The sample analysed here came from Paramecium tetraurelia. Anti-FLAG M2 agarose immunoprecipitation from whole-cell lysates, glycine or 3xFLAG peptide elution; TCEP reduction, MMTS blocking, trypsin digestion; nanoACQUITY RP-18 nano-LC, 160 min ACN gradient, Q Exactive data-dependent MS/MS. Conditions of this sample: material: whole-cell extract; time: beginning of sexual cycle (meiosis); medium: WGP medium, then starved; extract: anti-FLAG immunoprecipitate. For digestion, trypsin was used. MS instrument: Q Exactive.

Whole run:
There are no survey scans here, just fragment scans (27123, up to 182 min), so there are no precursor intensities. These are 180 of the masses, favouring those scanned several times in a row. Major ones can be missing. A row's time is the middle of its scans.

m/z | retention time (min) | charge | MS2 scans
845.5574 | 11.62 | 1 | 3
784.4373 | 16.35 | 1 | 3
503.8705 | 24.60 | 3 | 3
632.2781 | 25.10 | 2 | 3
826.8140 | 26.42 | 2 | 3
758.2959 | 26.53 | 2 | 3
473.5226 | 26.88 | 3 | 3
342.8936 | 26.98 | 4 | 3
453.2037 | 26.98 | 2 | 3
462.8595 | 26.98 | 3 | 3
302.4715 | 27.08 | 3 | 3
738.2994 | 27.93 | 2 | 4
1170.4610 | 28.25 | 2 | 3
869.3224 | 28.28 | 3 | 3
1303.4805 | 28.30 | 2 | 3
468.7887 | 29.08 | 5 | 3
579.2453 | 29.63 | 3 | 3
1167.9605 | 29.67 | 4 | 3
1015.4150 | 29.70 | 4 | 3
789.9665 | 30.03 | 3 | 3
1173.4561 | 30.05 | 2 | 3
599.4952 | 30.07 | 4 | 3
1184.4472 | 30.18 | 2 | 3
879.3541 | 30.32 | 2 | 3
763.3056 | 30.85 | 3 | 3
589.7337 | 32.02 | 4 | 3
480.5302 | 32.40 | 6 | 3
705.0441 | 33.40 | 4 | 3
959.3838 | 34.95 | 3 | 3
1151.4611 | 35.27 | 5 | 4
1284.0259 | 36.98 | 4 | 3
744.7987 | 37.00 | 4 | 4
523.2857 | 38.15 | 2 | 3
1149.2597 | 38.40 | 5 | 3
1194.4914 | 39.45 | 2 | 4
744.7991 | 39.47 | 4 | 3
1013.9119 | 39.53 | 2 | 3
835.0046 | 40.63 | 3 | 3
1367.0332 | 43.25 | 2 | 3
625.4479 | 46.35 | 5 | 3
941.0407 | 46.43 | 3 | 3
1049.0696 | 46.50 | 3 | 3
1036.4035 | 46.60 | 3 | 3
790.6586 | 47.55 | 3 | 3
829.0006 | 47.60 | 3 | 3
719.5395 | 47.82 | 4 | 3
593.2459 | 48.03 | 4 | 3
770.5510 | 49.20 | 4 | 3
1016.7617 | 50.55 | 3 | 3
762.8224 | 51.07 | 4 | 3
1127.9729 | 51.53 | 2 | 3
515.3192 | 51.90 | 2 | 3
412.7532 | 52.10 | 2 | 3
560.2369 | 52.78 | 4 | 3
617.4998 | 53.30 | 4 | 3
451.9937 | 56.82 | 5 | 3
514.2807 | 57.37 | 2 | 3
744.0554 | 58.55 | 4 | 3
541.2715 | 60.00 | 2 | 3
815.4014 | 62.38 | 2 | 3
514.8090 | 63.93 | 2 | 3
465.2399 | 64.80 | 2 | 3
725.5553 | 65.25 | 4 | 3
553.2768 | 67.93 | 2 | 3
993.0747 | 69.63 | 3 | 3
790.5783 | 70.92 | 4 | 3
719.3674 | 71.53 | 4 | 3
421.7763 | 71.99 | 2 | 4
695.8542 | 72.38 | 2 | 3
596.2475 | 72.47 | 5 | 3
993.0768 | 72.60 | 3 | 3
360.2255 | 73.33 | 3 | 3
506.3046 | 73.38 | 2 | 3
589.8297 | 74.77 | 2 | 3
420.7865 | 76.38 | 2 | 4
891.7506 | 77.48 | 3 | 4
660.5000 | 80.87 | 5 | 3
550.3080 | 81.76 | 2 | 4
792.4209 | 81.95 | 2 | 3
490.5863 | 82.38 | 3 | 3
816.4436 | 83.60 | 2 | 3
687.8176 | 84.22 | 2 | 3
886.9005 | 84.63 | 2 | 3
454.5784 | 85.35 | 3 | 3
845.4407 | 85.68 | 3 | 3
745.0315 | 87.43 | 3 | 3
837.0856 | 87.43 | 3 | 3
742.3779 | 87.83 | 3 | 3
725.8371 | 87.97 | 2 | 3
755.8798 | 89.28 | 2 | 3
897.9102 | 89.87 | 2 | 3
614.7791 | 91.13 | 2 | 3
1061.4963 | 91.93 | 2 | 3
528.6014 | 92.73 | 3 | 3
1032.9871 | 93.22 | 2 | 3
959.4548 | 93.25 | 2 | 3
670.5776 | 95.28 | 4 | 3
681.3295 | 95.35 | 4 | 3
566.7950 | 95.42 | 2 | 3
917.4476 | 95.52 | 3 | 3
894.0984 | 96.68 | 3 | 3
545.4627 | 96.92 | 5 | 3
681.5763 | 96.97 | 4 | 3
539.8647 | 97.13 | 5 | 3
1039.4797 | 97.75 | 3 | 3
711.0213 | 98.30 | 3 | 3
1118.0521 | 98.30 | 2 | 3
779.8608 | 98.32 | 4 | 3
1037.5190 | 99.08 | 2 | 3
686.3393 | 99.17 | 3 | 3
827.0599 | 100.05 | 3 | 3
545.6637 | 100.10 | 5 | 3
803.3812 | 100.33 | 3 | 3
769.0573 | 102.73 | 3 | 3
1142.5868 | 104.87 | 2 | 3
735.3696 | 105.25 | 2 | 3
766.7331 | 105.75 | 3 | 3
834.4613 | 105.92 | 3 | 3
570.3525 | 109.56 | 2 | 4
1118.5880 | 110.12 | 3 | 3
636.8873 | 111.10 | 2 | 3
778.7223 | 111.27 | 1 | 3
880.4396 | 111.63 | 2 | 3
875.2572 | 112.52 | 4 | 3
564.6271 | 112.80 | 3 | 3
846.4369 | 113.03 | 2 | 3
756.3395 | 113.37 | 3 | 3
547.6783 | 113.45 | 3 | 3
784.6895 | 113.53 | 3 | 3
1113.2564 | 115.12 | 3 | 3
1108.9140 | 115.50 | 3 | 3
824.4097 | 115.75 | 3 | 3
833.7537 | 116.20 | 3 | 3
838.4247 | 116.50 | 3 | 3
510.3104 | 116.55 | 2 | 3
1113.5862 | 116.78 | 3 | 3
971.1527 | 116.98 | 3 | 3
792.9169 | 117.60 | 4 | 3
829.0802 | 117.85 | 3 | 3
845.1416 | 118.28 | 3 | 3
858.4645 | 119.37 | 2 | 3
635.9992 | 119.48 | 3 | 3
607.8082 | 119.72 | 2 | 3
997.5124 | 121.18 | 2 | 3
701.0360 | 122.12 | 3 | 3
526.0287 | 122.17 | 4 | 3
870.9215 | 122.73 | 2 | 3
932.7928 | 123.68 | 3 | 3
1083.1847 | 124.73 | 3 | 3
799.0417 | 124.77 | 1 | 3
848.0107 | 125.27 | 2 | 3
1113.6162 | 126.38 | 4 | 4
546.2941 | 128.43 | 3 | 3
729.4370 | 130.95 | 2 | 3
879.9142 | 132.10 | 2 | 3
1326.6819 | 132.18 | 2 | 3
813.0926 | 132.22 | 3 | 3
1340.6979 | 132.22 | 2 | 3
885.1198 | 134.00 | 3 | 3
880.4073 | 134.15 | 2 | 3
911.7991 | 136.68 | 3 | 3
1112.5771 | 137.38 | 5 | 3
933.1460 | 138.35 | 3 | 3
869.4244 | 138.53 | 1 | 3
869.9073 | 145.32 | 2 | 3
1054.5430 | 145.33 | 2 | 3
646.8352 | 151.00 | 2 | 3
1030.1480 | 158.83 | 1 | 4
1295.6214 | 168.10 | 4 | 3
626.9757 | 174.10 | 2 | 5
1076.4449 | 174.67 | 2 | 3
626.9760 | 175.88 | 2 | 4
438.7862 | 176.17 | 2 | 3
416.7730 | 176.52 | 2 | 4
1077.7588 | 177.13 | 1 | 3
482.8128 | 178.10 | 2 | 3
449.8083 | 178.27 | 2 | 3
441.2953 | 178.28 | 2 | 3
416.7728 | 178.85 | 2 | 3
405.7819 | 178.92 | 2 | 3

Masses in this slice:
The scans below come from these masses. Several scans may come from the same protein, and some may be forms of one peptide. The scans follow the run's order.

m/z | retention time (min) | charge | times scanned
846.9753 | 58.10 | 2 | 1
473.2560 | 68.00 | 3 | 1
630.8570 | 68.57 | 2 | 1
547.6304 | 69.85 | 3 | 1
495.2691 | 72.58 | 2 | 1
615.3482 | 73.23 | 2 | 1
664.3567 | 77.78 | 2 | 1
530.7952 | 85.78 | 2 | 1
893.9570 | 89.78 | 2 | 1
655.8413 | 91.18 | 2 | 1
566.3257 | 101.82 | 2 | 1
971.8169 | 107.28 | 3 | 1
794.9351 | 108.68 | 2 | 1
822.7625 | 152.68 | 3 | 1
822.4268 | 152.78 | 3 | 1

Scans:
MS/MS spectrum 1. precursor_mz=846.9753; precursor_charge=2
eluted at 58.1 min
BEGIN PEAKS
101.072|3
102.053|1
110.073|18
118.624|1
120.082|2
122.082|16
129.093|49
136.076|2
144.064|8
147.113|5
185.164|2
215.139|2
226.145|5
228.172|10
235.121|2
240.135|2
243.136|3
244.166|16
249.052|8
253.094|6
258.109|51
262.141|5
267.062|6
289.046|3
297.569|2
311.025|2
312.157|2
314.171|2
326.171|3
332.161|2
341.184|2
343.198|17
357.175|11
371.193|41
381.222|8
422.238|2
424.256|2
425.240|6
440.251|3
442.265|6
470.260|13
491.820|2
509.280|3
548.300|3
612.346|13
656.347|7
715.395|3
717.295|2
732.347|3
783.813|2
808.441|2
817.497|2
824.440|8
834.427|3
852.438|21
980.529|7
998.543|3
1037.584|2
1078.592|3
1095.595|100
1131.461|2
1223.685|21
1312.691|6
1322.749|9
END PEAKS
Fragment matches:
y1+	147.113
y2+	244.166
y3+	381.222
y4+	509.280
y5+	656.347
y9+	998.543
y10+	1095.595
y10++	548.300
y11+	1223.685
y11++	612.346
y12+	1322.749
b3+	258.109
b4+	371.193
b5+	470.260
b11+	1037.584
y9-H2O+	980.529
a2+	101.072
a4+	343.198
a5+	442.265
int. EI-CO	215.139
int. VK	228.172
int. PAA	240.135
int. EI	243.136
int. AEI	314.171
int. PAATV	440.251
imm(E)	102.053
imm(H)	110.073
imm(F)	120.082
Candidate sequences:
1. GAEIVKPAATVFQHPK - very high, 99%
Protein: 60S ribosomal protein L21 (GSPATT00029494001, A0BJZ7)

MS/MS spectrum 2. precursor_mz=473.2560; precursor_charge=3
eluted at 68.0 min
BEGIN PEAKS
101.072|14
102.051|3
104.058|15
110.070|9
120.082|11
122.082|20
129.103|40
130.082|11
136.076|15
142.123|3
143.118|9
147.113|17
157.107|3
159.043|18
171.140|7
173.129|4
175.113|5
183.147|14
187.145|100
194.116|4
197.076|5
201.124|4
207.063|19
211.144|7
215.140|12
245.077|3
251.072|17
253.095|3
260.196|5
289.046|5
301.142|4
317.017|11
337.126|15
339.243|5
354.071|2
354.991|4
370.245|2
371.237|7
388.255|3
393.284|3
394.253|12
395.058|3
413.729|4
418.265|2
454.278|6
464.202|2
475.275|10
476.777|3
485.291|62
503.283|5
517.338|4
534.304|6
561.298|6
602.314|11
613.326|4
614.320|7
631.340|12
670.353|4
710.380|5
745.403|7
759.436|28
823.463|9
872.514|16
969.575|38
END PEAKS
Fragment matches:
y1+	147.113
y2+	260.196
y3+	388.255
y4+	503.283
y5+	631.340
y6+	759.436
y7+	872.514
y8+	969.575
y8++	485.291
y10++	602.314
b2+	215.140
y1-H2O+	129.103
y3-H2O+	370.245
y5-H2O+	613.326
y5-NH3+	614.320
y8-NH3++	476.777
a2+	187.145
int. PL	211.144
int. PLKQDQ	710.380
imm(Q)	101.072
Candidate sequences:
1. TLCMPLKQDQLK - very high, 99%
Protein: proline--tRNA ligase (GSPATT00000999001, A0CKG8)

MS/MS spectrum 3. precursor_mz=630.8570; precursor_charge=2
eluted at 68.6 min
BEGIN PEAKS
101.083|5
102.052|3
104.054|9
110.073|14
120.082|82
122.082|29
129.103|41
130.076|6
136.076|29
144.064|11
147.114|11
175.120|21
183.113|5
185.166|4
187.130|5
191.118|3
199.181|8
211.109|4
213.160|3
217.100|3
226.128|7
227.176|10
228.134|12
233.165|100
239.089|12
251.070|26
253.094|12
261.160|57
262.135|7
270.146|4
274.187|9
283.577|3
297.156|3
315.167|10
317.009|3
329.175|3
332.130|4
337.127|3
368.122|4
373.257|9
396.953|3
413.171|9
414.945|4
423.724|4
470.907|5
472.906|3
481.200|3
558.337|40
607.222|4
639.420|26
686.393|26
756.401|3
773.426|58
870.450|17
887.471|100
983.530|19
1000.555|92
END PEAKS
Fragment matches:
y1+	175.120
y2+	274.187
y3+	373.257
y5+	558.337
y6+	686.393
y7+	773.426
y8+	887.471
y9+	1000.555
b2+	261.160
y7-NH3+	756.401
y9-NH3+	983.530
b8-H2O+	870.450
a2+	233.165
int. LL-CO	199.181
int. LL	227.176
int. LN	228.134
int. LNS-H2O	297.156
int. LNS	315.167
imm(F)	120.082
Candidate sequences:
1. FLLNSQGQVVR - very high, 99%
Protein: Glutathione peroxidase (GSPATT00011474001, A0CYK6)

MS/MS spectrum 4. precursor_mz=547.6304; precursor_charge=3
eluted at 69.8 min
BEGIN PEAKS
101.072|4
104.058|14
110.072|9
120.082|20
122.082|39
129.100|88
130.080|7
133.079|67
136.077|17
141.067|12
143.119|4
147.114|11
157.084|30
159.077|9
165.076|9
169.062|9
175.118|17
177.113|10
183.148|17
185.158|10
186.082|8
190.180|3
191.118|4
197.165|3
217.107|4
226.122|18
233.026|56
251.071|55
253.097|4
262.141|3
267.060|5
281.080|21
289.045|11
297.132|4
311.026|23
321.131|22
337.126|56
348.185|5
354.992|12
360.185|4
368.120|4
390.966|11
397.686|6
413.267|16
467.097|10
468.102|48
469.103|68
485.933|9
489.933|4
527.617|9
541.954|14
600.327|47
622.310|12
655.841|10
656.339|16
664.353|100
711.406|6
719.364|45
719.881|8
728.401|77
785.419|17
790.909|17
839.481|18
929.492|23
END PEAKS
Fragment matches:
y1+	175.118
y4+	622.310
y5+	719.364
y5++	360.185
y7+	929.492
y9++	600.327
y10++	664.353
y11++	728.401
y11+++	485.933
y12++	785.419
y10-NH3++	655.841
y11-NH3++	719.881
b2-NH3+	169.062
b6-NH3++	348.185
precursor-NH3+++	541.954
imm(Q)	101.072
imm(F)	120.082
y10-NH3++ isotope	656.339
Candidate sequences:
1. ANKQNRPLPNWFR - very high, 99%
Protein: 60S ribosomal protein L39 (GSPATT00032518001, A0BVU9)

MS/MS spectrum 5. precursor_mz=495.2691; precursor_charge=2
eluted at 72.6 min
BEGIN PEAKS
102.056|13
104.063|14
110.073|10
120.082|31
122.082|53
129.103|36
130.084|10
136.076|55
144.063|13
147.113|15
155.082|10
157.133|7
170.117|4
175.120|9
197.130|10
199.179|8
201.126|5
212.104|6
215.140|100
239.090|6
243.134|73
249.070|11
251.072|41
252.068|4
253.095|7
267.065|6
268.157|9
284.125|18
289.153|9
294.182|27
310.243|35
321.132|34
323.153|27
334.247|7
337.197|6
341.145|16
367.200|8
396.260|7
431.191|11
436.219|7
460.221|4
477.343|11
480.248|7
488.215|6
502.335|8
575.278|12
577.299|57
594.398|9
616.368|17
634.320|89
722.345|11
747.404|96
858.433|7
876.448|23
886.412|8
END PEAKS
Fragment matches:
y1+	147.113
y2+	294.182
y4+	480.248
y5+	577.299
y5++	289.153
y6+	634.320
y7+	747.404
y8+	876.448
b2+	243.134
y1-H2O+	129.103
y1-NH3+	130.084
y8-H2O+	858.433
a2+	215.140
int. GP	155.082
int. GPG	212.104
int. PGE	284.125
int. GPGE	341.145
int. PGEF	431.191
imm(E)	102.056
imm(F)	120.082
Candidate sequences:
1. LEIGPGEFK - very high, 99%
Protein: proline--tRNA ligase (GSPATT00000999001, A0CKG8)

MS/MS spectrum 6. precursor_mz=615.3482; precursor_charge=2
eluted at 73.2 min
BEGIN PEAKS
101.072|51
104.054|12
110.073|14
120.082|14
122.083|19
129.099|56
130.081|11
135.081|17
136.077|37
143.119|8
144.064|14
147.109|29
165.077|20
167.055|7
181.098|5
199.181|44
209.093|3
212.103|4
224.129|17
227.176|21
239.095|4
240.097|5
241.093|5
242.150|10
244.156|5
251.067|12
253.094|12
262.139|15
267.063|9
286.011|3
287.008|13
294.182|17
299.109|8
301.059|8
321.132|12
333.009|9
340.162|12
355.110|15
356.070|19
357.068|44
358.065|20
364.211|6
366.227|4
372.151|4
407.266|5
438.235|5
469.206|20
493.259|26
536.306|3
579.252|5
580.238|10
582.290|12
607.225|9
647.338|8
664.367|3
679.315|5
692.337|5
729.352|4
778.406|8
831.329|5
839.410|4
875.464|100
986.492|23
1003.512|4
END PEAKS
Fragment matches:
y2+	294.182
y3+	407.266
y4+	536.306
y5+	664.367
y6+	778.406
y7+	875.464
y7++	438.235
y8+	1003.512
b2+	227.176
y5-NH3+	647.338
y8-NH3+	986.492
y8-H2O++	493.259
a2+	199.181
int. QPN	340.162
int. NQE	372.151
int. PNQE	469.206
int. PNQEI	582.290
int. PNQEIF	729.352
imm(Q)	101.072
imm(F)	120.082
Candidate sequences:
1. ILQPNQEIFK - very high, 99%
Protein: Threonine dehydratase (GSPATT00013057001, A0D3F4)

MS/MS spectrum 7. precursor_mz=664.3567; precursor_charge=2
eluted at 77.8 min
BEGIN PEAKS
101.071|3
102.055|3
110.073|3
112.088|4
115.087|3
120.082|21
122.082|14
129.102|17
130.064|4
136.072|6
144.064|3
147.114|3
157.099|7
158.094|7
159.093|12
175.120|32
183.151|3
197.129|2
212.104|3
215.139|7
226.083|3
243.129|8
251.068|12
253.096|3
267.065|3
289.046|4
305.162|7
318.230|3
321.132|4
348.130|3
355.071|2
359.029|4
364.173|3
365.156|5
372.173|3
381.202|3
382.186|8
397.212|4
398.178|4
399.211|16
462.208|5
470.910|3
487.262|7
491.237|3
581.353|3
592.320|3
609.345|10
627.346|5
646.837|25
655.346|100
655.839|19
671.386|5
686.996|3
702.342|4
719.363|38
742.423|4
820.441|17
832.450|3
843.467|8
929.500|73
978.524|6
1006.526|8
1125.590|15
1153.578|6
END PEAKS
Relative to scan 4, this peptide measures about 313.17 Da lighter. The peaks in common include scan 4's y1+, y5+ and y7+.
Fragment matches:
y1+	175.120
y5+	719.363
y6+	832.450
y7+	929.500
b3+	399.211
b5+	609.345
b7+	820.441
b8+	1006.526
b9+	1153.578
y1-NH3+	158.094
y2-NH3+	305.162
y3-NH3+	491.237
y5-NH3+	702.342
b2-NH3+	226.083
b3-H2O+	381.202
b3-NH3+	382.186
b5-NH3+	592.320
a1+	101.071
a5+	581.353
a8+	978.524
a9+	1125.590
precursor-H2O++	655.346
precursor-NH3++	655.839
int. PN	212.104
imm(R-NH3)	112.088
imm(F)	120.082
imm(W)	159.093
Candidate sequences:
1. QNRPLPNWFR - very high, 99%
Protein: 60S ribosomal protein L39 (GSPATT00032518001, A0BVU9)

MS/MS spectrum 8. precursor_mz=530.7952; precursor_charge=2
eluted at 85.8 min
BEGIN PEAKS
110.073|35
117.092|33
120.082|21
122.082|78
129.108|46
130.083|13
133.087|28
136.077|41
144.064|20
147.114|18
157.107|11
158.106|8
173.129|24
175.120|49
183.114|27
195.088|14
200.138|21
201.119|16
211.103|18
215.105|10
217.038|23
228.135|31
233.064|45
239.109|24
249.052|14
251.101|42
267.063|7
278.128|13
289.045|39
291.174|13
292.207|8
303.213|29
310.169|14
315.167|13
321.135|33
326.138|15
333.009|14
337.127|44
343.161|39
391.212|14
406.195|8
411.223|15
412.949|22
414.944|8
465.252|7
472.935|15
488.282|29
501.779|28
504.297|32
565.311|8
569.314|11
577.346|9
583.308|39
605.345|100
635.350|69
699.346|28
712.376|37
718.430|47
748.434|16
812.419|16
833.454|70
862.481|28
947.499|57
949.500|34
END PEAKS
Fragment matches:
y1+	175.120
y2+	278.128
y3+	391.212
y4+	504.297
y5+	605.345
y6+	718.430
y7+	833.454
y8+	947.499
b2+	228.135
b3+	343.161
y1-H2O+	157.107
y8-H2O++	465.252
b3-NH3+	326.138
a2+	200.138
a3+	315.167
Candidate sequences:
1. LNDLTLICR - very high, 99%
Protein: Serine/threonine-protein phosphatase (GSPATT00010770001, A0CUY5)

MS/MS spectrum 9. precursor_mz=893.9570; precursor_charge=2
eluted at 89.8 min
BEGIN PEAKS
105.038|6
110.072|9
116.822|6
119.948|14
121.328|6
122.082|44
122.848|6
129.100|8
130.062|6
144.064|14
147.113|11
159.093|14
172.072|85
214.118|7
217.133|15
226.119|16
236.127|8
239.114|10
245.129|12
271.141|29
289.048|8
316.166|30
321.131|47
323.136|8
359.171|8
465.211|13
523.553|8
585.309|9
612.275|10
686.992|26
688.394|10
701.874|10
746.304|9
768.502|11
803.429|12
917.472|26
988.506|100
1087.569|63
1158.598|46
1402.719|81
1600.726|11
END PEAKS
Fragment matches:
y1+	147.113
y6+	688.394
y7+	803.429
y8+	917.472
y9+	988.506
y10+	1087.569
y13+	1402.719
y13++	701.874
b2+	172.072
b3+	271.141
b5-NH3+	465.211
b6-NH3+	612.275
int. NV	214.118
int. PF-CO	217.133
int. PF	245.129
int. PFA	316.166
int. NPF	359.171
Candidate sequences:
1. GNVNPFAVANDTNNLVK - very high, 99%
Protein: proline--tRNA ligase (GSPATT00000999001, A0CKG8)

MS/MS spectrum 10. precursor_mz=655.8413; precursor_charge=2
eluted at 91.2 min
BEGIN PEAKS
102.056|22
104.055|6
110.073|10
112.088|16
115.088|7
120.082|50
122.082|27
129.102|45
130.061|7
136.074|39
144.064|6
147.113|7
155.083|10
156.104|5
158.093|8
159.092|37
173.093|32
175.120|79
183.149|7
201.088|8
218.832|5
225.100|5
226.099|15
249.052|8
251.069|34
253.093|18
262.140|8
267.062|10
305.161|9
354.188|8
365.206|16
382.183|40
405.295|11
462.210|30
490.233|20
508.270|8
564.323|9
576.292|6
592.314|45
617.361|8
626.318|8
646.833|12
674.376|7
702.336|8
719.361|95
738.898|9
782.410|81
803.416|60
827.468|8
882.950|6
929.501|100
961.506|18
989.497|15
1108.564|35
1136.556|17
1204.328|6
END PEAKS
Compared with scan 7, this peptide measures about 17.03 Da lighter. The peaks in common include that scan's y1+, y5+ and y7+. Shifted by that mass: scan 7's b3+ to 382.183, b5+ to 592.314, b7+ to 803.416, b8+ to 989.497, b9+ to 1136.556.
Fragment matches:
y1+	175.120
y3+	508.270
y5+	719.361
y7+	929.501
b3+	382.183
b5+	592.314
b7+	803.416
b8+	989.497
b9+	1136.556
y1-NH3+	158.093
y2-NH3+	305.161
y5-NH3+	702.336
b4-NH3+	462.210
a3+	354.188
a5+	564.323
a8+	961.506
a9+	1108.564
precursor-H2O++	646.833
imm(R-NH3)	112.088
imm(F)	120.082
imm(W)	159.092
Candidate sequences:
1. [-17.0265]-QNRPLPNWFR - very high, 99%
Protein: 60S ribosomal protein L39 (GSPATT00032518001, A0BVU9)

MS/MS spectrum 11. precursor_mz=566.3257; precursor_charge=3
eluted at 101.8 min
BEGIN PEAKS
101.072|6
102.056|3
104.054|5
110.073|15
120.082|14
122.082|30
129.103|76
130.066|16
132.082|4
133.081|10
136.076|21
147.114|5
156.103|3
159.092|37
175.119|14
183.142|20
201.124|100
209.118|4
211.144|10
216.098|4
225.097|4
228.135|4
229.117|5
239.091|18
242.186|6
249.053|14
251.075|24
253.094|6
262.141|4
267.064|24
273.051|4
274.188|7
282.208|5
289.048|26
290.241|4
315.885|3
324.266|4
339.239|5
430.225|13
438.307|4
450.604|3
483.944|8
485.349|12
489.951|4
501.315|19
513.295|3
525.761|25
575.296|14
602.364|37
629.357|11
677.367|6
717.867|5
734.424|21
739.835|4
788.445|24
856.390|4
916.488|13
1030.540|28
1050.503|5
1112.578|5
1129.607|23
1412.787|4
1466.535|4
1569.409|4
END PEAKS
Fragment matches:
y1+	175.119
y2+	274.188
y4+	501.315
y5+	602.364
y6+	788.445
y7+	916.488
y8+	1030.540
y9+	1129.607
y10++	629.357
y12++	734.424
y12+++	489.951
b2+	229.117
y9-NH3+	1112.578
a2+	201.124
int. PLK	339.239
int. PLKV	438.307
imm(Q)	101.072
imm(W)	159.092
Candidate sequences:
1. DLPLKVNQWTNIVR picked at isotope +1 - very high, 99%
Protein: proline--tRNA ligase (GSPATT00000999001, A0CKG8)

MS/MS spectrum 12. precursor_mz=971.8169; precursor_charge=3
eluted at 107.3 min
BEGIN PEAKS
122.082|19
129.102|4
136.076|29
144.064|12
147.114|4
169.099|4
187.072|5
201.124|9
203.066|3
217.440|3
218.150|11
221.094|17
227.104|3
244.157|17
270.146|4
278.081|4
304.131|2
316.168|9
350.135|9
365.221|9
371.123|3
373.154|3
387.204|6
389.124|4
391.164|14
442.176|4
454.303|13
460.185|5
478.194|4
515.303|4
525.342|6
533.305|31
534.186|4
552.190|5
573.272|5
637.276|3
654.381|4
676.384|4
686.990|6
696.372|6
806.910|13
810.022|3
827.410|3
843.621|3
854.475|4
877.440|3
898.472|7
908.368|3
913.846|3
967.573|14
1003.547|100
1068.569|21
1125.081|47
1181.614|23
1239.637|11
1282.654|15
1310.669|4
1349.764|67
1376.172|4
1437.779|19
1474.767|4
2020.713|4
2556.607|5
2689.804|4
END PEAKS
Fragment matches:
y1+	147.114
y2+	218.150
y3+	365.221
y5+	533.305
y6+	696.372
y7+	827.410
y16++	898.472
y18++	1003.547
y20++	1125.081
y21++	1181.614
y23++	1282.654
b2+	221.094
b3+	350.135
b5+	552.190
b8+	908.368
y1-H2O+	129.102
y2-NH3+	201.124
b5-H2O+	534.186
int. PA	169.099
int. GE	187.072
int. SD	203.066
int. EP	227.104
int. PAF	316.168
int. PAFA	387.204
imm(Y)	136.076
Candidate sequences:
1. YGESDLNEPLAIRPTSETIMYPAFAK - high, 90%
Protein: proline--tRNA ligase (GSPATT00000999001, A0CKG8)

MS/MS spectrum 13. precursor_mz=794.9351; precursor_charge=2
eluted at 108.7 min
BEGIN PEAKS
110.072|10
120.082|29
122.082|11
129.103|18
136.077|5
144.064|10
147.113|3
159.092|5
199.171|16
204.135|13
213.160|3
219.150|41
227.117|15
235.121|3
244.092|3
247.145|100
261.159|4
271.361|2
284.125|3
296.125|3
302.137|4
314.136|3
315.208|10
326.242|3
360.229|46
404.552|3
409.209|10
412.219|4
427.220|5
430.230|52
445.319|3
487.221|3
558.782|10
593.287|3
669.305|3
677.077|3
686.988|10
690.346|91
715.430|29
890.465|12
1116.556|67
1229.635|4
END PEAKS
Fragment matches:
y1+	147.113
y2+	204.135
y4+	430.230
y5+	593.287
y6+	690.346
y8+	890.465
y10+	1116.556
y10++	558.782
y11+	1229.635
b2+	247.145
b3+	360.229
y1-H2O+	129.103
y4-H2O+	412.219
a2+	219.150
int. VL	213.160
int. PEG	284.125
int. PES-H2O	296.125
int. PES	314.136
int. VLL	326.242
int. LPES	427.220
int. PYPE	487.221
imm(F)	120.082
imm(Y)	136.077
Candidate sequences:
1. FVLLPESIPYPEGK - very high, 99%
Protein: Iron-binding zinc finger CDGSH type domain-containing protein (GSPATT00027528001, A0EIQ8)

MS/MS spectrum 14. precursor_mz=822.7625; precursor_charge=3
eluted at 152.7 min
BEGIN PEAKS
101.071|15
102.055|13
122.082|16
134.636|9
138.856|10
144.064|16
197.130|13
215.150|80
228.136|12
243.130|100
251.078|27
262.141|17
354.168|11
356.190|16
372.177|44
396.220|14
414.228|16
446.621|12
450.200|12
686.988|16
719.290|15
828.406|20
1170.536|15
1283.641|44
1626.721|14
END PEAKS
Fragment matches:
y2+	262.141
y7+	828.406
y10+	1170.536
y11+	1283.641
b2+	243.130
b3+	372.177
b3-H2O+	354.168
int. LN	228.136
imm(Q)	101.071
imm(E)	102.055
Candidate sequences:
1. LEELNQLTQILDNIHNAMLDK picked at isotope +1 - high, 90%
Protein: proline--tRNA ligase (GSPATT00000999001, A0CKG8)

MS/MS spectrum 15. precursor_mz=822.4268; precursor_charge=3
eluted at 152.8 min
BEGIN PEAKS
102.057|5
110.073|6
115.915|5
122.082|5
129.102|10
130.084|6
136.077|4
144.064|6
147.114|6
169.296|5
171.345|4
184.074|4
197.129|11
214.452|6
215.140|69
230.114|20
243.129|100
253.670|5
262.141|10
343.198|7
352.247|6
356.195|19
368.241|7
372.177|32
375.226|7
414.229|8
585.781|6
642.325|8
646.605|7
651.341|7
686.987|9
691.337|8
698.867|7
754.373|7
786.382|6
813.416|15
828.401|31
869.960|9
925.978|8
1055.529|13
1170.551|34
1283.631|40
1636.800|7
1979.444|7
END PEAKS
Fragment matches:
y1+	147.114
y2+	262.141
y3+	375.226
y6+	691.337
y7+	828.401
y9+	1055.529
y10+	1170.551
y10++	585.781
y11+	1283.631
y11++	642.325
y12++	698.867
y14++	813.416
y15++	869.960
b3+	372.177
y1-H2O+	129.102
y1-NH3+	130.084
y13-NH3++	754.373
a2+	215.140
int. TQ	230.114
int. QLT	343.198
int. LNQ	356.195
imm(H)	110.073
Candidate sequences:
1. LEELNQLTQILDNIHNAMLDK - very high, 99%
Protein: proline--tRNA ligase (GSPATT00000999001, A0CKG8)

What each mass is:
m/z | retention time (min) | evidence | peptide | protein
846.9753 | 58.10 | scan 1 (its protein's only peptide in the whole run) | GAEIVKPAATVFQHPK | 60S ribosomal protein L21 (A0BJZ7) (rests on one peptide)
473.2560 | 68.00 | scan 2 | TLCMPLKQDQLK | proline--tRNA ligase (A0CKG8)
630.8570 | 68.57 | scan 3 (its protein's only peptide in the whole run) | FLLNSQGQVVR | Glutathione peroxidase (A0CYK6) (rests on one peptide)
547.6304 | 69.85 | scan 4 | ANKQNRPLPNWFR | 60S ribosomal protein L39 (A0BVU9)
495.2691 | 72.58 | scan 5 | LEIGPGEFK | proline--tRNA ligase (A0CKG8)
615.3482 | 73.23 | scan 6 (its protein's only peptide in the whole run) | ILQPNQEIFK | Threonine dehydratase (A0D3F4) (rests on one peptide)
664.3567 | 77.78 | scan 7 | QNRPLPNWFR | 60S ribosomal protein L39 (A0BVU9)
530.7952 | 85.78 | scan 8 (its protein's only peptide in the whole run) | LNDLTLICR | Serine/threonine-protein phosphatase (A0CUY5) (rests on one peptide)
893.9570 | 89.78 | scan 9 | GNVNPFAVANDTNNLVK | proline--tRNA ligase (A0CKG8)
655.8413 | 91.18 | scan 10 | [-17.0265]-QNRPLPNWFR | 60S ribosomal protein L39 (A0BVU9)
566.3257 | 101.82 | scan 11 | DLPLKVNQWTNIVR picked at isotope +1 | proline--tRNA ligase (A0CKG8)
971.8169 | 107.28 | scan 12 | YGESDLNEPLAIRPTSETIMYPAFAK | proline--tRNA ligase (A0CKG8)
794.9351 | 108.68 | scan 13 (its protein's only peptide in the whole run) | FVLLPESIPYPEGK | Iron-binding zinc finger CDGSH type domain-containing protein (A0EIQ8) (rests on one peptide)
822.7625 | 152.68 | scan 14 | LEELNQLTQILDNIHNAMLDK picked at isotope +1 | proline--tRNA ligase (A0CKG8)
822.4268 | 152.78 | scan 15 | LEELNQLTQILDNIHNAMLDK | proline--tRNA ligase (A0CKG8)

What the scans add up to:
- Scans 2, 5, 9, 11, 12, 14 and 15: 6 peptides of proline--tRNA ligase (GSPATT00000999001, A0CKG8). These scans cover residues 105-121, 295-320, 327-340, 549-557, 576-596 and 665-676 of its 698 residues.
- Scans 4, 7 and 10: 2 peptides of 60S ribosomal protein L39 (GSPATT00032518001, A0BVU9). These scans cover residues 101-113 of its 137 residues.